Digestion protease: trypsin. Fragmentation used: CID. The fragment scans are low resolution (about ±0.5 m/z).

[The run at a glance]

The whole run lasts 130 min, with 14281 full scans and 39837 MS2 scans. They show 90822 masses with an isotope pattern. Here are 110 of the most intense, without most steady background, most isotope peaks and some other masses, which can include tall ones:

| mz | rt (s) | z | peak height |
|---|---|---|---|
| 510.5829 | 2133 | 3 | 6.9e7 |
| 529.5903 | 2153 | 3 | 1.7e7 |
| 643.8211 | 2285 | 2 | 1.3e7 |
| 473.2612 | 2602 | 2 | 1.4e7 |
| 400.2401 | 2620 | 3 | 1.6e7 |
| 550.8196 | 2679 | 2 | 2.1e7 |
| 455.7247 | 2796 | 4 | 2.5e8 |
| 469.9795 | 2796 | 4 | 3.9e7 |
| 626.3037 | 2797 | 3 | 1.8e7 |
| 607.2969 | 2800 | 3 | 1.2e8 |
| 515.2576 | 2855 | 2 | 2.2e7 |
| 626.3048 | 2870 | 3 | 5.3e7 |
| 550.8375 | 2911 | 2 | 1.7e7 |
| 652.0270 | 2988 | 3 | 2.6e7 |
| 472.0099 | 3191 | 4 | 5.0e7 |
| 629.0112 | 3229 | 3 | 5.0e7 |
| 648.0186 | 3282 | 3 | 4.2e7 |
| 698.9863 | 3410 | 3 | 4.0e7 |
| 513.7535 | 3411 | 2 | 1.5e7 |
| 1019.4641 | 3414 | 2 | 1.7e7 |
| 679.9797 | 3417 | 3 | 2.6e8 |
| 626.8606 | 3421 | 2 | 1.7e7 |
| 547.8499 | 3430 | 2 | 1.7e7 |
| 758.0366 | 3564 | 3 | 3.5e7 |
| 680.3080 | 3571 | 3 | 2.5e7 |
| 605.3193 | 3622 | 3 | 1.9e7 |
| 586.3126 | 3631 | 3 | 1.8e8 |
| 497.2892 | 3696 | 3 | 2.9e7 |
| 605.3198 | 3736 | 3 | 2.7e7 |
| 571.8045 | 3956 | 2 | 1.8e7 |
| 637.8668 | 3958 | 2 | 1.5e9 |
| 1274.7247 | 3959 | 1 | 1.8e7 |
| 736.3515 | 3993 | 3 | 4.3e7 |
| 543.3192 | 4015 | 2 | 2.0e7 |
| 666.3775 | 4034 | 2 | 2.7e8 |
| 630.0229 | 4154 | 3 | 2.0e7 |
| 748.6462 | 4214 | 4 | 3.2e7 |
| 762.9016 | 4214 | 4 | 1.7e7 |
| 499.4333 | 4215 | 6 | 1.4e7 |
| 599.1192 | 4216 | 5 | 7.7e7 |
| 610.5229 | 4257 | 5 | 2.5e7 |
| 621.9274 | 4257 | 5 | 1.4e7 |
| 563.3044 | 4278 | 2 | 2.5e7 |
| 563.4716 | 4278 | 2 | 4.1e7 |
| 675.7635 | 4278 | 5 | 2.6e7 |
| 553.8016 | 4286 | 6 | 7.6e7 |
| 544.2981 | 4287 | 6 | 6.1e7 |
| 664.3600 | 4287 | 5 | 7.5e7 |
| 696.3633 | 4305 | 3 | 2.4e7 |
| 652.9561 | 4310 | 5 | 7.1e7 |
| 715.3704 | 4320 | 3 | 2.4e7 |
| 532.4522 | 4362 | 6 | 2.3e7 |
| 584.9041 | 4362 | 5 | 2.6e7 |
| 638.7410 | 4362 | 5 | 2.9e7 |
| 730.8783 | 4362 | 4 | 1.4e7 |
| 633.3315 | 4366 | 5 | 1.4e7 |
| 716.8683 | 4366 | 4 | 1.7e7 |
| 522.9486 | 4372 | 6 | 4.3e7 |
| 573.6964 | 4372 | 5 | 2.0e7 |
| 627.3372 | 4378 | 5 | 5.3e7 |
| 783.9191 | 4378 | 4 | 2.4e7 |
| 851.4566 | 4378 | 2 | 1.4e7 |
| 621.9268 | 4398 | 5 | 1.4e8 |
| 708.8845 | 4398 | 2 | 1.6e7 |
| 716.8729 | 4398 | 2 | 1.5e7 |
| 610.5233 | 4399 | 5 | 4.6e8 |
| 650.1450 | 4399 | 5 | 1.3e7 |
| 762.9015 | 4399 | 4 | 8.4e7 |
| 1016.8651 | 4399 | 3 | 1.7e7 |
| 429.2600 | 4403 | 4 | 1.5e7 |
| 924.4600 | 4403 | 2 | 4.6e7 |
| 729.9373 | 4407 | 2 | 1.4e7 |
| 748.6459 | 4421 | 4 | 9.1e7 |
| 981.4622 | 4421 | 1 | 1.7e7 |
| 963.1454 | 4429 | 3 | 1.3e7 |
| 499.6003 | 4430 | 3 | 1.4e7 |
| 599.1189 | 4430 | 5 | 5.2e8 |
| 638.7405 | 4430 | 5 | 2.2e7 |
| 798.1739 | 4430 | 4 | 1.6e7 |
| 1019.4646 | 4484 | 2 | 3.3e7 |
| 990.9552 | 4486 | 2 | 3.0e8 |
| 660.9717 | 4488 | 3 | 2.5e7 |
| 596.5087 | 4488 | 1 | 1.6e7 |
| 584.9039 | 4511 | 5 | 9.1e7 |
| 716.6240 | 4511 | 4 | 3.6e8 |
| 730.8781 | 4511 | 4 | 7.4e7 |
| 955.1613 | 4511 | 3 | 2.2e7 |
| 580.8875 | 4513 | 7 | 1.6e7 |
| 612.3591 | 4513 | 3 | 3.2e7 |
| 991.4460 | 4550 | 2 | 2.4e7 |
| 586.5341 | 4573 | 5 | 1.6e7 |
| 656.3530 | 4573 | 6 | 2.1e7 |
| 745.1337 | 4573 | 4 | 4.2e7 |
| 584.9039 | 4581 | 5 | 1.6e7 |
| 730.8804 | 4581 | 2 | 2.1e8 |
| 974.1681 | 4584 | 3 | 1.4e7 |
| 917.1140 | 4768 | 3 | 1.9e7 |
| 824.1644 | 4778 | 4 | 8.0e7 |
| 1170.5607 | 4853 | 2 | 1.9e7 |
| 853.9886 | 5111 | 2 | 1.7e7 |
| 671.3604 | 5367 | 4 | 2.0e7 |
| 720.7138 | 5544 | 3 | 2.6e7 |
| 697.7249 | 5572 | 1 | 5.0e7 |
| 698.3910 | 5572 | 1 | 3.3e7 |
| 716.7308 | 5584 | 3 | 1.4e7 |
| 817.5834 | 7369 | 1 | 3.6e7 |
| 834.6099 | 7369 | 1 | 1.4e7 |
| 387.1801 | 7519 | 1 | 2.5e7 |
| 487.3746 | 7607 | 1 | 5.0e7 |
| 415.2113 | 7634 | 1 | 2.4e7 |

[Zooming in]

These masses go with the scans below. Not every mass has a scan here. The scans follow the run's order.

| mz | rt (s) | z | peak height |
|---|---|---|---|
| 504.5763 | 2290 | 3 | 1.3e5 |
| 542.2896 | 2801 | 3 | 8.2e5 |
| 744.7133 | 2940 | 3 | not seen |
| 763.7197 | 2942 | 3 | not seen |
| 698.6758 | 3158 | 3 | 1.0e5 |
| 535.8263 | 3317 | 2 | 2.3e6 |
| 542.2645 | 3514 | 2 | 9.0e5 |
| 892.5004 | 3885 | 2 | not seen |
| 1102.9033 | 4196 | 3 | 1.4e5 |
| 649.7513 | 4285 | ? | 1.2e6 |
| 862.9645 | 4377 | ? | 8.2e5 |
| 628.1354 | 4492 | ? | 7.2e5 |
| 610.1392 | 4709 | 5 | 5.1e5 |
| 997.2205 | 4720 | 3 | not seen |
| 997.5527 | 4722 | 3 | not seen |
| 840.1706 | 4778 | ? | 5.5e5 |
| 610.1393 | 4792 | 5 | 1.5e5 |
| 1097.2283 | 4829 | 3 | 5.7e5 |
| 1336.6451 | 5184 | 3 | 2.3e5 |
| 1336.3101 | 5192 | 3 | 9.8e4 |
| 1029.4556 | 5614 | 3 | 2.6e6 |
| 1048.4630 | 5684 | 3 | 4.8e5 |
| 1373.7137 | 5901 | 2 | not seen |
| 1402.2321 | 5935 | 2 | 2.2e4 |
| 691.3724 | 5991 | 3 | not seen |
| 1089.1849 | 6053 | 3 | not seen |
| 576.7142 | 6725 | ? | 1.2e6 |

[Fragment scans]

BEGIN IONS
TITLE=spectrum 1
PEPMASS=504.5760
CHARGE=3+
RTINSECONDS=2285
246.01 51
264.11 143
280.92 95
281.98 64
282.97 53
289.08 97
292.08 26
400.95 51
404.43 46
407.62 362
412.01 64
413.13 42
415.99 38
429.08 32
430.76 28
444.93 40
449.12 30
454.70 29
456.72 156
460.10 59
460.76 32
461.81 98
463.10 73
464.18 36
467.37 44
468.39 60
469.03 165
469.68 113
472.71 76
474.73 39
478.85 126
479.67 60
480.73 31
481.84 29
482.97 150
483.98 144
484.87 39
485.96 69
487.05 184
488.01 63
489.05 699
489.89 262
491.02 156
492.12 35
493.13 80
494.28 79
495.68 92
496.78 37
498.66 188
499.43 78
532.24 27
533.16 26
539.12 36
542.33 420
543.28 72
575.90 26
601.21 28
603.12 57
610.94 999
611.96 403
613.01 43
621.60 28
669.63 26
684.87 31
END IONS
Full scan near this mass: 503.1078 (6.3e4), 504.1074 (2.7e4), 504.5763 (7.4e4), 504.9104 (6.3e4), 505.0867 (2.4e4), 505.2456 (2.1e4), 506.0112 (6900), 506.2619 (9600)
Suggested sequence: (cam)-SFHFQSFRENR
Probability correct: 45%
Not ruled out: none of these (55%)
Annotated peaks:
- 264.11: a2
- 289.08: y2
- 292.08: b2
- 407.62: y9+++
- 456.72: y10+++
- 469.03: y7++
- 469.68: b7++
- 498.66: precursor-H2O+++
- 542.33: y8++
- 610.94: y9++

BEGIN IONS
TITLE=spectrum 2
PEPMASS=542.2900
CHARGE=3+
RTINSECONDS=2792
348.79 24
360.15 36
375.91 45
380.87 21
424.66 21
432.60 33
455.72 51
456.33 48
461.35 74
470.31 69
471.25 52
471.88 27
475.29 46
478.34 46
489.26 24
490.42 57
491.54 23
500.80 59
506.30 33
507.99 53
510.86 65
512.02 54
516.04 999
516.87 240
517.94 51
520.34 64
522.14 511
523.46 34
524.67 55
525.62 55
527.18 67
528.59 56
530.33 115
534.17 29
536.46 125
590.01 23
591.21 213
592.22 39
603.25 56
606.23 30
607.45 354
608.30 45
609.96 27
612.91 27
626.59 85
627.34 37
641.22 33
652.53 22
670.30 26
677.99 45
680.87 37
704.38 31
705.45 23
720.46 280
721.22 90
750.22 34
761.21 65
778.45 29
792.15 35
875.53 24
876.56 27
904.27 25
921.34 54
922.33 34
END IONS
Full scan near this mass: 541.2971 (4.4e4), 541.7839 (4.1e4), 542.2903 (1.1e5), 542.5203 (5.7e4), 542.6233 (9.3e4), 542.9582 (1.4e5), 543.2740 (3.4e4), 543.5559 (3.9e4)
Suggested sequence: RSFSILGNFQDGKR
Probability correct: 99%
Annotated peaks:
- 360.15: y3
- 475.29: y4
- 536.46: precursor-H2O+++
- 591.21: b5
- 592.22: b5 isotope
- 603.25: y5
- 704.38: b6
- 750.22: y6
- 921.34: y8
- 922.33: y8 isotope

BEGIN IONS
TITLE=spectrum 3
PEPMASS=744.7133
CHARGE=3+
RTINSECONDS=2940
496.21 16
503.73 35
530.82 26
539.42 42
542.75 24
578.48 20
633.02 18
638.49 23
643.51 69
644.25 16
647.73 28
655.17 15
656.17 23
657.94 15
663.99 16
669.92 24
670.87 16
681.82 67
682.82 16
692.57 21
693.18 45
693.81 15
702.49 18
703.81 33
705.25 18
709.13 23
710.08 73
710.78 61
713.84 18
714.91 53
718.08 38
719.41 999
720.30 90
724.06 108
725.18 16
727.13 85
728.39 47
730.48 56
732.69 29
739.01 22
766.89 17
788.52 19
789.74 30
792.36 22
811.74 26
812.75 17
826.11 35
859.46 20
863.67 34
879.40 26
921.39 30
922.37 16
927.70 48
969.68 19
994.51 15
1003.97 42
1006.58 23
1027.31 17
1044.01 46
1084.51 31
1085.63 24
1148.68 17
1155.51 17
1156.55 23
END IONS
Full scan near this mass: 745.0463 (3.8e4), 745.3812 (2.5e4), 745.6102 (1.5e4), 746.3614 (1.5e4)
Suggested sequence: ILLRNPGNQAAYEHFETMK
Probability correct: 99%
Annotated peaks:
- 539.42: b10++
- 578.48: y9++
- 792.36: y6
- 921.39: y7
- 922.37: y7 isotope
- 927.70: b16++
- 1006.58: b9
- 1084.51: y8
- 1085.63: y8 isotope

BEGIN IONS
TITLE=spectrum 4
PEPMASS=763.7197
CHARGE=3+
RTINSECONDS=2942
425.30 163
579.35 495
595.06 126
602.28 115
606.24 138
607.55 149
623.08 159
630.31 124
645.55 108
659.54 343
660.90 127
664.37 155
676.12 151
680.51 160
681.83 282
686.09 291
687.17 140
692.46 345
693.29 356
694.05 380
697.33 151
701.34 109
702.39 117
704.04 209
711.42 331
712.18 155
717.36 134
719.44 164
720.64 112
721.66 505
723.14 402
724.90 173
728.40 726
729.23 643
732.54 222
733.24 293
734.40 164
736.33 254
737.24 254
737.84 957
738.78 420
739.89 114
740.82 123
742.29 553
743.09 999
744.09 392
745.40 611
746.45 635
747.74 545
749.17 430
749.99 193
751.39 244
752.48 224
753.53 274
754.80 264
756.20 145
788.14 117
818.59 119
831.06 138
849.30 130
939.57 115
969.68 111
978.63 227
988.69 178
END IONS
Suggested sequence: not identified

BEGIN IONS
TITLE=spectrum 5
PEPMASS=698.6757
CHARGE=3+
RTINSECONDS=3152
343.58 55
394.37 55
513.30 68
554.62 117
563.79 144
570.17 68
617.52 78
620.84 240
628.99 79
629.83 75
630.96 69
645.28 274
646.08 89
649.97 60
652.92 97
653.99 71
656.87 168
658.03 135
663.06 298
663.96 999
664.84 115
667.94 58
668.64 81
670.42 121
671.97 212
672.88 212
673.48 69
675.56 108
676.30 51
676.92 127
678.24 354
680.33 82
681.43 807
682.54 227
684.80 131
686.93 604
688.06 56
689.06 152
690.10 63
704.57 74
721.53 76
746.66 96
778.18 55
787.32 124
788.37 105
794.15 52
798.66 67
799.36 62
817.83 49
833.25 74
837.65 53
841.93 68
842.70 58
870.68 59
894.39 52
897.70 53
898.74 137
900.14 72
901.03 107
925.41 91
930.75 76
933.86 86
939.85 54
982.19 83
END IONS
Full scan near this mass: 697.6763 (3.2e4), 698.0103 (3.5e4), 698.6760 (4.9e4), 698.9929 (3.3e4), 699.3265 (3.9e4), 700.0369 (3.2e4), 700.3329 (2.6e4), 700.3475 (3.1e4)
Suggested sequence: no peptide assigned

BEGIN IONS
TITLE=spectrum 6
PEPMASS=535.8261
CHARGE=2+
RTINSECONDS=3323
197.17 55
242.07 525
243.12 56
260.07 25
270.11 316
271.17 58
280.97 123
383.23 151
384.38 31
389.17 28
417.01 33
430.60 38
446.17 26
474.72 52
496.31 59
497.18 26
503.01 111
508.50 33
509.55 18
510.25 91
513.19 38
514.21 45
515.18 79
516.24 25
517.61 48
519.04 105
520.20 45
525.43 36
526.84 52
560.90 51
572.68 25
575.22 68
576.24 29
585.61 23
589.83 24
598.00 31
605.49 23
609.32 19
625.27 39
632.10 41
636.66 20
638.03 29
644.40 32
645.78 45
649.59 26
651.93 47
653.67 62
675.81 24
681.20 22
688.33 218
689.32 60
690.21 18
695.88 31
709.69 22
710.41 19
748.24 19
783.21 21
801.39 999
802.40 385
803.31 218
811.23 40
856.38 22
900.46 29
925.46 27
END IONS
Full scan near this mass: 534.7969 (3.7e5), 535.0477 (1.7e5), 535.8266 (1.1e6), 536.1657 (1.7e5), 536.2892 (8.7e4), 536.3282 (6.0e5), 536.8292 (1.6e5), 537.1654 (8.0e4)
Suggested sequence: (cam)-LVILEGELK
Probability correct: 85%
Not ruled out: none of these (15%)
Annotated peaks:
- 242.07: a2
- 260.07: y2
- 270.11: b2
- 383.23: b3
- 384.38: b3 isotope
- 389.17: y3
- 446.17: y4
- 496.31: b4
- 497.18: b4 isotope
- 575.22: y5
- 576.24: y5 isotope
- 625.27: b5
- 688.33: y6
- 689.32: y6 isotope
- 801.39: y7
- 802.40: y7 isotope
- 900.46: y8

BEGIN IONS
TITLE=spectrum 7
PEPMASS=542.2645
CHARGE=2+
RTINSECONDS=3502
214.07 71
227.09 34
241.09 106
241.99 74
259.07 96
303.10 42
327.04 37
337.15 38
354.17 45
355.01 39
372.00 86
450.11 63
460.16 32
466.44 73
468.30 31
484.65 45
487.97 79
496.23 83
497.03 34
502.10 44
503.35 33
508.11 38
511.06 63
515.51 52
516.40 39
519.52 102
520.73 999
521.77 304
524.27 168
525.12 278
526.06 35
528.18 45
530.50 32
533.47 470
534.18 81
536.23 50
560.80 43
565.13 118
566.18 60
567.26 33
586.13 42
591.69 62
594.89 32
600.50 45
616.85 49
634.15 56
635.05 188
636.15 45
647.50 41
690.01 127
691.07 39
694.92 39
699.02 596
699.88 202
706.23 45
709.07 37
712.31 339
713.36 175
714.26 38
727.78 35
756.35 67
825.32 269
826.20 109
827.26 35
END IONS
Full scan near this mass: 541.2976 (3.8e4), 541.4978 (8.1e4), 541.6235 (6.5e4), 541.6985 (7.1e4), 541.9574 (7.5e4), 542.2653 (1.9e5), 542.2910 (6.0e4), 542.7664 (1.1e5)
Suggested sequence: (cam)-NSLFDFQR
Probability correct: 65%
Not ruled out: none of these (35%)
Annotated peaks:
- 241.09: b2-H2O
- 259.07: b2
- 303.10: y2
- 354.17: b3-H2O
- 372.00: b3
- 450.11: y3
- 502.10: b4-NH3
- 533.47: precursor-H2O++
- 565.13: y4
- 634.15: b5
- 712.31: y5
- 713.36: y5 isotope
- 825.32: y6
- 826.20: y6 isotope

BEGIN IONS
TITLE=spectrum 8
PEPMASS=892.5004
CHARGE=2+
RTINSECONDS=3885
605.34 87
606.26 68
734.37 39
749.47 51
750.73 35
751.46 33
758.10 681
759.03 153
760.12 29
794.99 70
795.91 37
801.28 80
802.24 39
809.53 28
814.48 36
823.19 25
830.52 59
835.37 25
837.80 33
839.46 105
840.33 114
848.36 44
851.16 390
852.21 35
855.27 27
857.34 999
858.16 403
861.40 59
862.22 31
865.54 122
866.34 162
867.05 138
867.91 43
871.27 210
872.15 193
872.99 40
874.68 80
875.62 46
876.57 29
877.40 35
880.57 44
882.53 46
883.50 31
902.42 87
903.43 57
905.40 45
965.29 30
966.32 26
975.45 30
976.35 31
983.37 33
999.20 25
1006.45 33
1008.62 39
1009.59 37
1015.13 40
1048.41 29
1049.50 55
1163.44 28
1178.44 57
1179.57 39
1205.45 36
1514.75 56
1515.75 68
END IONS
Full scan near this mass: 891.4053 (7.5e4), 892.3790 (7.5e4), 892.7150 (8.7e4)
Suggested sequence: (cam)-LVPLVQATFPENAVTK
Probability correct: 40%
Not ruled out: none of these (60%)
Annotated peaks:
- 758.10: y14++
- 905.40: y8
- 1006.45: y9
- 1008.62: b9-H2O
- 1514.75: y14

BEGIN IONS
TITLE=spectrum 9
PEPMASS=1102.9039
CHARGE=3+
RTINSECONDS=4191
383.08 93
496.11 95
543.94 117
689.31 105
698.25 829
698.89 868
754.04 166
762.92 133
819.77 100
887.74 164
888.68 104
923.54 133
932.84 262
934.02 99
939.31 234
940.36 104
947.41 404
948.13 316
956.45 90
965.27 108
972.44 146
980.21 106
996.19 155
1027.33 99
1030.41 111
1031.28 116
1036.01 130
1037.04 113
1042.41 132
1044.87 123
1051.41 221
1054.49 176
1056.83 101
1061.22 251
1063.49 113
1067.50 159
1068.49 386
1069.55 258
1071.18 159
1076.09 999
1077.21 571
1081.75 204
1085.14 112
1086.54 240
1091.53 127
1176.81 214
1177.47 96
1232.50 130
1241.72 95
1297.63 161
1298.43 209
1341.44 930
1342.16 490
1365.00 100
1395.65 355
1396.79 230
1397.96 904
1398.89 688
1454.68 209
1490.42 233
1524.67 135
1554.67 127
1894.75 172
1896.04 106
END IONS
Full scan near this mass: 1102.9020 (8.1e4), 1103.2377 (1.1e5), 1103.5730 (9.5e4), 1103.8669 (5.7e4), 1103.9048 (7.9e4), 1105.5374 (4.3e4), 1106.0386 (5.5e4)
Suggested sequence: QAEAILSNQEYTLAHLEPPDSLAAAEAGIRK
Probability correct: 99%
Annotated peaks:
- 383.08: b4-NH3
- 496.11: b5-NH3
- 698.25: y14++
- 754.04: y15-H2O++
- 762.92: y15++
- 819.77: y16++
- 887.74: y17++
- 923.54: y18++
- 947.41: b17-H2O++
- 956.45: b17++
- 980.21: y19++
- 1030.41: y20++
- 1067.50: b10-NH3
- 1068.49: y11-H2O
- 1069.55: y11-H2O isotope
- 1086.54: y11
- 1176.81: y22++
- 1297.63: y24++
- 1298.43: y13
- 1341.44: y25++
- 1395.65: y14
- 1396.79: y14 isotope
- 1397.96: y26++
- 1454.68: y27++
- 1524.67: y15
- 1554.67: y29++

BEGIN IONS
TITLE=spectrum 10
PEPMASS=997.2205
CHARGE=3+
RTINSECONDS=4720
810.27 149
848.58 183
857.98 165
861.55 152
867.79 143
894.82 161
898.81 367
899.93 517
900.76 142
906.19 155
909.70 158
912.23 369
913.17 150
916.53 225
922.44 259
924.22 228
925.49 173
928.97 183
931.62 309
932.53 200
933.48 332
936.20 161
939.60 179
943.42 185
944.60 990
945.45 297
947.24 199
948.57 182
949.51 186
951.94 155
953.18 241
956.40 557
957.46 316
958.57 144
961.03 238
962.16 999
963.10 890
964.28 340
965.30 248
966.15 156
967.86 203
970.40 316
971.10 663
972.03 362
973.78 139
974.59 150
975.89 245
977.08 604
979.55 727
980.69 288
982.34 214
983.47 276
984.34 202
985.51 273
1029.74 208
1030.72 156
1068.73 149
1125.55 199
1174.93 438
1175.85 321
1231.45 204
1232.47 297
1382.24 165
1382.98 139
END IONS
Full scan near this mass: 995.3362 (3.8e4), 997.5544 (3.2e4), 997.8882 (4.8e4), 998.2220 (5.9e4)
Suggested sequence: LLGNMIVIVLGHHLGKDFTPAAQAAFQK
Probability correct: 90%
Annotated peaks:
- 848.58: b16++
- 906.19: b17++ or b26+++
- 931.62: y9
- 932.53: y9 isotope
- 979.55: b18++
- 1068.73: y20++
- 1174.93: y22++
- 1231.45: y23++
- 1382.24: y26++

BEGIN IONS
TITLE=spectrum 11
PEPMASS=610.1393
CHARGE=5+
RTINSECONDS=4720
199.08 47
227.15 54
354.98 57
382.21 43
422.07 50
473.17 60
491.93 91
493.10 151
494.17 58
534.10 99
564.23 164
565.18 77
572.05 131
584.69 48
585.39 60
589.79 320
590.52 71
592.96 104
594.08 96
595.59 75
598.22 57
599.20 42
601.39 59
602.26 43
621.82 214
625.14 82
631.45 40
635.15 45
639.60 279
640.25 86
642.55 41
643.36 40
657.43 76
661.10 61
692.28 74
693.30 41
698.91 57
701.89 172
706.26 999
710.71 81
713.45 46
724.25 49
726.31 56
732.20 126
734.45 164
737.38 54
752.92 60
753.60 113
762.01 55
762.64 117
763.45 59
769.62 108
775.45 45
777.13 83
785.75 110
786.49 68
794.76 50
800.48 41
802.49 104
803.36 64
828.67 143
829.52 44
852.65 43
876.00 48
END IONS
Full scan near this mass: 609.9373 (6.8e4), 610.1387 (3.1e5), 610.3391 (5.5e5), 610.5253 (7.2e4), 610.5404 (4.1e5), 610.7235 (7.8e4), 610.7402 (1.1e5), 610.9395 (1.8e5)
Suggested sequence: LLGNMIVIVLGH(cam)HLGKDFTPAAQAAFQK
Probability correct: 25%
Not ruled out: LLGNMIVIVLGHH(cam)LGKDFTPAAQAAFQK (25%); LLGNMIVIVLGHHLGKD(cam)FTPAAQAAFQK (10%); (cam)-LLGNMIVIVLGHHLGKDFTPAAQAAFQK (5%); none of these (35%)
Same sequence; the site is what is uncertain.
Annotated peaks for the leading candidate:
- 227.15: b2
- 493.10: y4
- 494.17: y4 isotope
- 564.23: y5
- 565.18: y5 isotope
- 692.28: y6
- 693.30: y6 isotope
- 706.26: b19+++
- 769.62: y21+++
- 802.49: y22+++
- 828.67: b23+++

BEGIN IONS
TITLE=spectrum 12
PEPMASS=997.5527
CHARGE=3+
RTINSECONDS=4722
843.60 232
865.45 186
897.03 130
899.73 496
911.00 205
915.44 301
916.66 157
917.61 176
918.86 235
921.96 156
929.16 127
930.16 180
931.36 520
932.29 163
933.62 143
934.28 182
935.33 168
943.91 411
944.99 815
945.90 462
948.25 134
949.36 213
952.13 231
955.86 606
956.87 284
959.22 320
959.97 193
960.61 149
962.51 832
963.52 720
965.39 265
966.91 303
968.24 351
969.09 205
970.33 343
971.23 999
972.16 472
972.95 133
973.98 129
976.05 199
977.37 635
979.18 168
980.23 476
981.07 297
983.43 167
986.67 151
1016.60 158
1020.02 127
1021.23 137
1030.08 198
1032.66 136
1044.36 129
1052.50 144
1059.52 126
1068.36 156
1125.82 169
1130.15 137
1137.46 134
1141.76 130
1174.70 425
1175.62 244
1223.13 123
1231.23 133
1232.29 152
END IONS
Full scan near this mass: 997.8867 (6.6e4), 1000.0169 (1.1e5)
Suggested sequence: LLGNMIVIVLGHHLGKDFTPAAQAAFQK as its M+1 isotope
Probability correct: 30%
Not ruled out: none of these (70%)
Annotated peaks:
- 865.45: y16++
- 931.36: y9
- 932.29: y9 isotope
- 934.28: y17++
- 962.51: y18++
- 1030.08: b19++
- 1032.66: y10
- 1174.70: y22++
- 1231.23: y23++

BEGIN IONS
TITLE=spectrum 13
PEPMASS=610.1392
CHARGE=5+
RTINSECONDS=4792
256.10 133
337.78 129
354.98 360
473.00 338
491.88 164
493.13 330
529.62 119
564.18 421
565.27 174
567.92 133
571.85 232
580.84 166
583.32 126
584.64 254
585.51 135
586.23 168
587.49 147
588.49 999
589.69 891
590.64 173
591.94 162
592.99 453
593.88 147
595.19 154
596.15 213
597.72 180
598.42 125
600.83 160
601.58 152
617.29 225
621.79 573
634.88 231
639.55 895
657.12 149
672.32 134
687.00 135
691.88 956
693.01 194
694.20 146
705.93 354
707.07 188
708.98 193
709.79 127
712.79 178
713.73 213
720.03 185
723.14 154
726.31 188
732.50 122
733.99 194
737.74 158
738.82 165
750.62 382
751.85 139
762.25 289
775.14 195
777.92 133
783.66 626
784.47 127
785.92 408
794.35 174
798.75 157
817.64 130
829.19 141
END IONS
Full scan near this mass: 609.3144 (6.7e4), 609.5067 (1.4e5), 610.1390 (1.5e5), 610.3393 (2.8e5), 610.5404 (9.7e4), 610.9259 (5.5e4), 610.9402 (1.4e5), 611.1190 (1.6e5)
Suggested sequence: no peptide assigned

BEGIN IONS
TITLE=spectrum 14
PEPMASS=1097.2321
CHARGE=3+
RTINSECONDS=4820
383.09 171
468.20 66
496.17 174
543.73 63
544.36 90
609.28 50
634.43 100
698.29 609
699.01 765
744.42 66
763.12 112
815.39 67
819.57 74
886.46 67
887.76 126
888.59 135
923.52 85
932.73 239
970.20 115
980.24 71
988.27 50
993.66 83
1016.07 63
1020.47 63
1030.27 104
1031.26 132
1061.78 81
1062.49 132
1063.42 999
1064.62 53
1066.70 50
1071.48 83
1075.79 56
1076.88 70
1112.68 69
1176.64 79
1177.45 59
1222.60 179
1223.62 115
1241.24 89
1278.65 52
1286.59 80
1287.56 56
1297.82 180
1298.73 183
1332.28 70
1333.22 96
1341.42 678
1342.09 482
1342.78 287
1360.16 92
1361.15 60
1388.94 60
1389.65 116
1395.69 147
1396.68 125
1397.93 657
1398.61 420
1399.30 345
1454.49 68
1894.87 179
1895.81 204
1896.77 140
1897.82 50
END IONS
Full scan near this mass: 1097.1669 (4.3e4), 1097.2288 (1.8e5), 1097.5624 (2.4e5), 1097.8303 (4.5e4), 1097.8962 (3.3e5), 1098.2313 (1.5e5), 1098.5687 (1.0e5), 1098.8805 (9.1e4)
Compared with scan 9, this peptide measures about 17.02 Da lighter. Recurring here: that scan's y17++, y18++, y19++, y22++, y24++, y25++, y26++ and y27++.
Suggested sequence: (pyro)-QAEAILSNQEYTLAHLEPPDSLAAAEAGIRK
Probability correct: 99%
Annotated peaks:
- 383.09: b4
- 468.20: a5
- 496.17: b5
- 543.73: y11++
- 544.36: y5
- 609.28: b6
- 698.29: y14++
- 744.42: y7
- 763.12: y15++
- 815.39: y8
- 819.57: y16++
- 886.46: y9
- 887.76: y17++
- 923.52: y18++
- 980.24: y19++
- 993.66: y28+++
- 1176.64: y22++
- 1297.82: y24++
- 1298.73: y13
- 1332.28: y25-H2O++
- 1341.42: y25++
- 1395.69: y14
- 1396.68: y14 isotope
- 1397.93: y26++
- 1454.49: y27++
- 1894.87: b17
- 1895.81: b17 isotope

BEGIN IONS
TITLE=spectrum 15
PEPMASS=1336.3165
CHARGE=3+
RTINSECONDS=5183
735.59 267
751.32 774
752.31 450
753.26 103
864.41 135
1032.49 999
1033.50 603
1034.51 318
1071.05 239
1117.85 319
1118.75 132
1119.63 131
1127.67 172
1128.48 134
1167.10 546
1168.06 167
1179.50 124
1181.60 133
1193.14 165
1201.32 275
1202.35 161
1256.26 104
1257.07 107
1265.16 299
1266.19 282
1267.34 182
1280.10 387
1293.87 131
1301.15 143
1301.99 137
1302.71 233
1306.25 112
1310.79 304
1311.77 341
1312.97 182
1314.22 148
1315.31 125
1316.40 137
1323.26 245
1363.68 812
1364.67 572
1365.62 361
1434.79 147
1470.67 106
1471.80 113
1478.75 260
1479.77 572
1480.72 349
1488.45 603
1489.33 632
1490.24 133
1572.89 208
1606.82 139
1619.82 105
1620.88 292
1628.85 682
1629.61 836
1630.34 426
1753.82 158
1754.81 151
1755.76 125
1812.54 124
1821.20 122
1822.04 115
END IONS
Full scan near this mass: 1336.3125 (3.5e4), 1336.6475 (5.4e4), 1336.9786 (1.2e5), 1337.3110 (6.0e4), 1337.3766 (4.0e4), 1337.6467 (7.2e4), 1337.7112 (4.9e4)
Suggested sequence: YLNQDYETLRNEC(cam)LEAGALFQDPSFPALPSSLGYK
Probability correct: 90%
Annotated peaks:
- 751.32: y7
- 752.31: y7 isotope
- 864.41: y8
- 1032.49: y10
- 1071.05: b18++ or y29+++
- 1127.67: b19++
- 1179.50: y11
- 1201.32: b20++
- 1256.26: b21-H2O++
- 1265.16: b21++
- 1363.68: y13
- 1364.67: y13 isotope
- 1478.75: y14
- 1488.45: b25++
- 1606.82: y15
- 1619.82: b28-H2O++
- 1628.85: b28++
- 1753.82: y16
- 1754.81: y16 isotope
- 1821.20: b32++

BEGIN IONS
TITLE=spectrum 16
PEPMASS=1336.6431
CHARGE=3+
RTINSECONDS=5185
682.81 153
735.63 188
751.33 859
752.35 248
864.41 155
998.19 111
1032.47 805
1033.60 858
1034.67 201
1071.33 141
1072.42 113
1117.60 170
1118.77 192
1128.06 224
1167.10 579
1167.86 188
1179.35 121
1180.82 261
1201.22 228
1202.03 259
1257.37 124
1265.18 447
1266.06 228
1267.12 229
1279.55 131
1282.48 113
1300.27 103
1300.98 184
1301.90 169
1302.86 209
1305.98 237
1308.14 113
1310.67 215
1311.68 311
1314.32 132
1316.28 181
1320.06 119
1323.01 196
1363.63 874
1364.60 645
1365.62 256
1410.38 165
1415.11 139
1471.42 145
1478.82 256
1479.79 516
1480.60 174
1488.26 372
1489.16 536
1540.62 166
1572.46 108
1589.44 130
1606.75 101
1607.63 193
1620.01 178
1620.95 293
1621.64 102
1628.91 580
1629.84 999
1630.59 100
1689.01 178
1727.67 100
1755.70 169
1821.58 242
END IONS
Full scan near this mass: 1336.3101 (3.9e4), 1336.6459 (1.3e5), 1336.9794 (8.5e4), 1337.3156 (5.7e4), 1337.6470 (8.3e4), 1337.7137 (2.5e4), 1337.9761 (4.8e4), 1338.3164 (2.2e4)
Suggested sequence: YLNQDYETLRNEC(cam)LEAGALFQDPSFPALPSSLGYK as its M+1 isotope
Probability correct: 35%
Not ruled out: YLNQDYETLRN(deam)EC(cam)LEAGALFQDPSFPALPSSLGYK (20%); YLN(deam)QDYETLRNEC(cam)LEAGALFQDPSFPALPSSLGYK (20%); YLNQ(deam)DYETLRNEC(cam)LEAGALFQDPSFPALPSSLGYK (10%); none of these (15%)
Annotated peaks for the leading candidate:
- 751.33: y7
- 752.35: y7 isotope
- 864.41: y8
- 998.19: y19++
- 1032.47: y10
- 1033.60: y20++
- 1201.22: b20++
- 1265.18: b21++
- 1279.55: b10-NH3
- 1323.01: b22++
- 1363.63: y13
- 1364.60: y13 isotope
- 1415.11: b24++
- 1478.82: y14
- 1488.26: b25++
- 1572.46: b27++
- 1606.75: y15
- 1628.91: b28++

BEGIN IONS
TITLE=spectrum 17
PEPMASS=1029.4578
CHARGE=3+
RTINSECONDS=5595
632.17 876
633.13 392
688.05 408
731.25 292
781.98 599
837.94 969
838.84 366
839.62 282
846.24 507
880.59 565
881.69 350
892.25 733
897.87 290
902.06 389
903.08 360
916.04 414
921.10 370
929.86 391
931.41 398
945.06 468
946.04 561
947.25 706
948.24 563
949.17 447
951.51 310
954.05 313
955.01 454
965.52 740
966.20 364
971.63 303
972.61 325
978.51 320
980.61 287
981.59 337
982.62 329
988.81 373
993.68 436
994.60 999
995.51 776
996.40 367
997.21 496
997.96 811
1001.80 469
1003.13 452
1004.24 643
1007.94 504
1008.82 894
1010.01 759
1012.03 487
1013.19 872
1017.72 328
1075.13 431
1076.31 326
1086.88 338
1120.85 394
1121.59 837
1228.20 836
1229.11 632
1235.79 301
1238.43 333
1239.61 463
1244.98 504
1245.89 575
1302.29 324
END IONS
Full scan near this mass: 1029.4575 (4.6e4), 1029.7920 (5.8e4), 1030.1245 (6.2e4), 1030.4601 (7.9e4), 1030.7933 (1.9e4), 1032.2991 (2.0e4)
Suggested sequence: FGSFC(cam)PTTC(cam)GIADFLSSYQTDVDNDLR
Probability correct: 90%
Annotated peaks:
- 632.17: y5
- 633.13: y5 isotope
- 731.25: y6
- 837.94: b15++
- 846.24: y7
- 929.86: y16++
- 947.25: y8
- 1120.85: b20++
- 1228.20: b22++ or b11
- 1238.43: y10

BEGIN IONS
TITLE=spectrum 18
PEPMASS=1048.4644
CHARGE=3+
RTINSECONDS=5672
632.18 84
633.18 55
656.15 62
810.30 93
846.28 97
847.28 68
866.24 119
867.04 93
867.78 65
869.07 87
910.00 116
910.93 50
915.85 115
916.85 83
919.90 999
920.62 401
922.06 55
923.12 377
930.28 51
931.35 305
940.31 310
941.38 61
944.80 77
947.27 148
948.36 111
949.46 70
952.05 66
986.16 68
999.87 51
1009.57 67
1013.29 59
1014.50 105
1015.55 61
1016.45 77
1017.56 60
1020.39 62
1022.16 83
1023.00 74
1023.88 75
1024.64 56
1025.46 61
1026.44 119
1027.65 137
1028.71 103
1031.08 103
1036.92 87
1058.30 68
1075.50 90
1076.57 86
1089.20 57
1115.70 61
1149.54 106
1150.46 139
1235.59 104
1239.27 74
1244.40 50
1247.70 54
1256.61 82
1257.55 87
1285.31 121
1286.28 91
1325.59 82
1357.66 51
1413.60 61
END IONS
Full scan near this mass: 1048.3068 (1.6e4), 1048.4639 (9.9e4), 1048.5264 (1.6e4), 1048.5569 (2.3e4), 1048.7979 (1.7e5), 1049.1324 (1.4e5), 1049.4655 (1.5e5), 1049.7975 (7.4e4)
Suggested sequence: (cam)-FGSFC(cam)PTTC(cam)GIADFLSSYQTDVDNDLR
Probability correct: 35%
Not ruled out: none of these (65%)
Annotated peaks:
- 632.18: y5
- 656.15: b5
- 810.30: b14++
- 846.28: y7
- 847.28: y7 isotope
- 866.24: b15++
- 910.00: b16++
- 947.27: y8
- 948.36: y8 isotope
- 1075.50: y9
- 1149.54: b20++
- 1235.59: y22-H2O++
- 1244.40: y22++
- 1256.61: b22++
- 1285.31: b11
- 1286.28: b11 isotope
- 1325.59: y11

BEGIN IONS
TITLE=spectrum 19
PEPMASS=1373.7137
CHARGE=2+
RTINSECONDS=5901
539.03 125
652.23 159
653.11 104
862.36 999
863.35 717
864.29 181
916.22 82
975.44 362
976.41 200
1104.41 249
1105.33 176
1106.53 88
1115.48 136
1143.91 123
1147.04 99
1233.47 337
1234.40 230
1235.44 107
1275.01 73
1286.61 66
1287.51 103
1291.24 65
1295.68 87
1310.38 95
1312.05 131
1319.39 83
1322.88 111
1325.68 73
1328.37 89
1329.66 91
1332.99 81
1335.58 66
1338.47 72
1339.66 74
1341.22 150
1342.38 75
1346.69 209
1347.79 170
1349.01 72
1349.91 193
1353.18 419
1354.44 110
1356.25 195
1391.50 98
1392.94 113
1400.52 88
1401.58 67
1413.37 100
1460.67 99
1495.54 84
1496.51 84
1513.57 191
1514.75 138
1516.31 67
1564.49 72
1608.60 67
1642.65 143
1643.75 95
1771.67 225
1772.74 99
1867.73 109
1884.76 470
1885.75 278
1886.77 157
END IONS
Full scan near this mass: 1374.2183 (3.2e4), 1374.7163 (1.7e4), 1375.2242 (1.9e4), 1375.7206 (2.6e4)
Suggested sequence: AQIVFEDLNQELLEELPILYNSR
Probability correct: 90%
Annotated peaks:
- 539.03: y4
- 652.23: y5
- 862.36: y7
- 916.22: b8
- 975.44: y8
- 976.41: y8 isotope
- 1104.41: y9
- 1105.33: y9 isotope
- 1233.47: y10
- 1234.40: y10 isotope
- 1287.51: b11
- 1338.47: y22++
- 1346.69: y11
- 1347.79: y11 isotope
- 1400.52: b12
- 1401.58: b12 isotope
- 1495.54: b13-H2O
- 1496.51: b13-H2O isotope
- 1513.57: b13
- 1514.75: b13 isotope
- 1642.65: b14
- 1643.75: b14 isotope
- 1771.67: b15
- 1772.74: b15 isotope
- 1867.73: b16-NH3
- 1884.76: b16
- 1885.75: b16 isotope

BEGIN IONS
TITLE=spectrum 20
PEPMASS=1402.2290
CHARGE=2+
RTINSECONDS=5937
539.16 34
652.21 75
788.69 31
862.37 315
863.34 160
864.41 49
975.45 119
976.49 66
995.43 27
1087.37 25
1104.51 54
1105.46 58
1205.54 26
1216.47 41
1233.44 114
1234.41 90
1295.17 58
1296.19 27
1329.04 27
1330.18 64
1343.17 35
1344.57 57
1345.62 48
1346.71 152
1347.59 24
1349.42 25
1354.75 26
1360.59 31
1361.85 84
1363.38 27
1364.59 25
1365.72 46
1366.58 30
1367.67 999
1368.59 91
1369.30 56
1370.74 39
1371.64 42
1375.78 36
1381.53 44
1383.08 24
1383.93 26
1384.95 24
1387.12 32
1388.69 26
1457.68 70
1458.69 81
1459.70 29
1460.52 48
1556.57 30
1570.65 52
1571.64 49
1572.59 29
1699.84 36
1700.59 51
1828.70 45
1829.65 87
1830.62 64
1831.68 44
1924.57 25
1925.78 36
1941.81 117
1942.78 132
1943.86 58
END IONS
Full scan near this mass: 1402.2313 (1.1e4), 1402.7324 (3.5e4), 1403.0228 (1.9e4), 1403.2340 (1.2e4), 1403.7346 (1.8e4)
Relative to scan 19, the neutral mass is about 57.03 Da heavier. The peaks in common include scan 19's y4, y5, y7, y8, y9, y10 and y11. Shifted by that mass: scan 19's b11 to 1344.57, b12 to 1457.68, b15 to 1828.70, b16 to 1941.81.
Suggested sequence: (cam)-AQIVFEDLNQELLEELPILYNSR
Probability correct: 60%
Not ruled out: AQIVFED(cam)LNQELLEELPILYNSR (5%); none of these (35%)
Same sequence; the site is what is uncertain.
Annotated peaks for the leading candidate:
- 539.16: y4
- 652.21: y5
- 862.37: y7
- 863.34: y7 isotope
- 975.45: y8
- 976.49: y8 isotope
- 1104.51: y9
- 1216.47: y10-NH3
- 1233.44: y10
- 1234.41: y10 isotope
- 1344.57: b11
- 1345.62: b11 isotope
- 1346.71: y11
- 1347.59: y11 isotope
- 1457.68: b12
- 1828.70: b15
- 1925.78: y16-H2O
- 1941.81: b16
- 1942.78: b16 isotope

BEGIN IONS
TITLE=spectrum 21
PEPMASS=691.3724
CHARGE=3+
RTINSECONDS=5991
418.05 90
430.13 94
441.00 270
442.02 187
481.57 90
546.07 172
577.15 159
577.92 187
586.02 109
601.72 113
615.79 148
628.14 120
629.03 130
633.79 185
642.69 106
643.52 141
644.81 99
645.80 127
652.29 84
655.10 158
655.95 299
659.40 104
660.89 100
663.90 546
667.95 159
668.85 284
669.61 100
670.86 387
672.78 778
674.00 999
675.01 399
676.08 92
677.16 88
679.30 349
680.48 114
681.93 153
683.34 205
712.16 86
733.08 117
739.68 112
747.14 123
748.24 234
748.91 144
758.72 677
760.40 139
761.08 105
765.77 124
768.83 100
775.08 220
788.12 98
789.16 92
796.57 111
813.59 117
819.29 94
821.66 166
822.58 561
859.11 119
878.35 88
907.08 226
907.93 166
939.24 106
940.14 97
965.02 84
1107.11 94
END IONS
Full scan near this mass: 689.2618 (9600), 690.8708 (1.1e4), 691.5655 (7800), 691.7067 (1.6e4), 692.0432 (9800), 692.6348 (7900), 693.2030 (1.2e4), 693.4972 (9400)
Suggested sequence: (cam)-DSGLFGIPLTILLEQDQR
Probability correct: 70%
Not ruled out: none of these (30%)
Annotated peaks:
- 418.05: y3
- 430.13: b4
- 546.07: y4
- 577.15: b5
- 642.69: b12++
- 747.14: b7
- 748.24: y13++
- 788.12: y6
- 878.35: y15++
- 907.08: y16++

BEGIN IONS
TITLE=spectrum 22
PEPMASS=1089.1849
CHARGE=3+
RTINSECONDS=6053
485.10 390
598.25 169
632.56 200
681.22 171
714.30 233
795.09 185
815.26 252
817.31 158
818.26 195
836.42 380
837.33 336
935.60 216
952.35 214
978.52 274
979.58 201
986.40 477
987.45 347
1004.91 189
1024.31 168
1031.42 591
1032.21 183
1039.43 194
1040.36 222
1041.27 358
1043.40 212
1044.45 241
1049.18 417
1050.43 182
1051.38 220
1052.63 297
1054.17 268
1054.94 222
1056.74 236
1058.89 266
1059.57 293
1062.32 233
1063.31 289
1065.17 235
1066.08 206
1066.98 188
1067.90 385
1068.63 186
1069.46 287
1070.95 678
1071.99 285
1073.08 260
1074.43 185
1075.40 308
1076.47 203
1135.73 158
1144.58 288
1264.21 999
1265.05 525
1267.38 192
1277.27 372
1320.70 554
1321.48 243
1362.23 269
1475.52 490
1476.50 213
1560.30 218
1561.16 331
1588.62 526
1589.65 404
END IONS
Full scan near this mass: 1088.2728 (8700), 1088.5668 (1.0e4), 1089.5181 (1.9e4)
Suggested sequence: SDFDMVDYLNELRESC(cam)LEAYTGIVQGLK
Probability correct: 90%
Annotated peaks:
- 714.30: y7
- 815.26: y8
- 978.52: y9
- 979.58: y9 isotope
- 1044.45: b17++
- 1135.73: b19-H2O++
- 1144.58: b19++
- 1475.52: b25++
- 1560.30: b27++

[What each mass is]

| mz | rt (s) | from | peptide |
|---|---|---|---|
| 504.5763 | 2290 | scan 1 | (cam)-SFHFQSFRENR (only a guess) |
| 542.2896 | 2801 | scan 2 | RSFSILGNFQDGKR |
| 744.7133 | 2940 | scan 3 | ILLRNPGNQAAYEHFETMK |
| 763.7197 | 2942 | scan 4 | unknown |
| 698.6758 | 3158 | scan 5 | unknown |
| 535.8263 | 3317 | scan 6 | (cam)-LVILEGELK |
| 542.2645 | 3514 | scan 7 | (cam)-NSLFDFQR (uncertain) |
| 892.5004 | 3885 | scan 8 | (cam)-LVPLVQATFPENAVTK (only a guess) |
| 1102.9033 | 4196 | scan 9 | QAEAILSNQEYTLAHLEPPDSLAAAEAGIRK |
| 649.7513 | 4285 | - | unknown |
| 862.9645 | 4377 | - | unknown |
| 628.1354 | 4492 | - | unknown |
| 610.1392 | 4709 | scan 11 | LLGNMIVIVLGH(cam)HLGKDFTPAAQAAFQK (only a guess) |
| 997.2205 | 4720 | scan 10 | LLGNMIVIVLGHHLGKDFTPAAQAAFQK |
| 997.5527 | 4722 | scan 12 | LLGNMIVIVLGHHLGKDFTPAAQAAFQK as its M+1 isotope (only a guess) |
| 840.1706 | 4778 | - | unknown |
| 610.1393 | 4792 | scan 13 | unknown |
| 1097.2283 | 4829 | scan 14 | (pyro)-QAEAILSNQEYTLAHLEPPDSLAAAEAGIRK |
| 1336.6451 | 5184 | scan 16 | YLNQDYETLRNEC(cam)LEAGALFQDPSFPALPSSLGYK as its M+1 isotope (only a guess) |
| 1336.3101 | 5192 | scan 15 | YLNQDYETLRNEC(cam)LEAGALFQDPSFPALPSSLGYK |
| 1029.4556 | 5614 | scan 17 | FGSFC(cam)PTTC(cam)GIADFLSSYQTDVDNDLR |
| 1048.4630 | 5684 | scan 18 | (cam)-FGSFC(cam)PTTC(cam)GIADFLSSYQTDVDNDLR (only a guess) |
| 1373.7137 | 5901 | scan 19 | AQIVFEDLNQELLEELPILYNSR |
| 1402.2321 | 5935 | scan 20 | (cam)-AQIVFEDLNQELLEELPILYNSR (uncertain) |
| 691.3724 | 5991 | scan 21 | (cam)-DSGLFGIPLTILLEQDQR (uncertain) |
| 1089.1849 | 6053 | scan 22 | SDFDMVDYLNELRESC(cam)LEAYTGIVQGLK |
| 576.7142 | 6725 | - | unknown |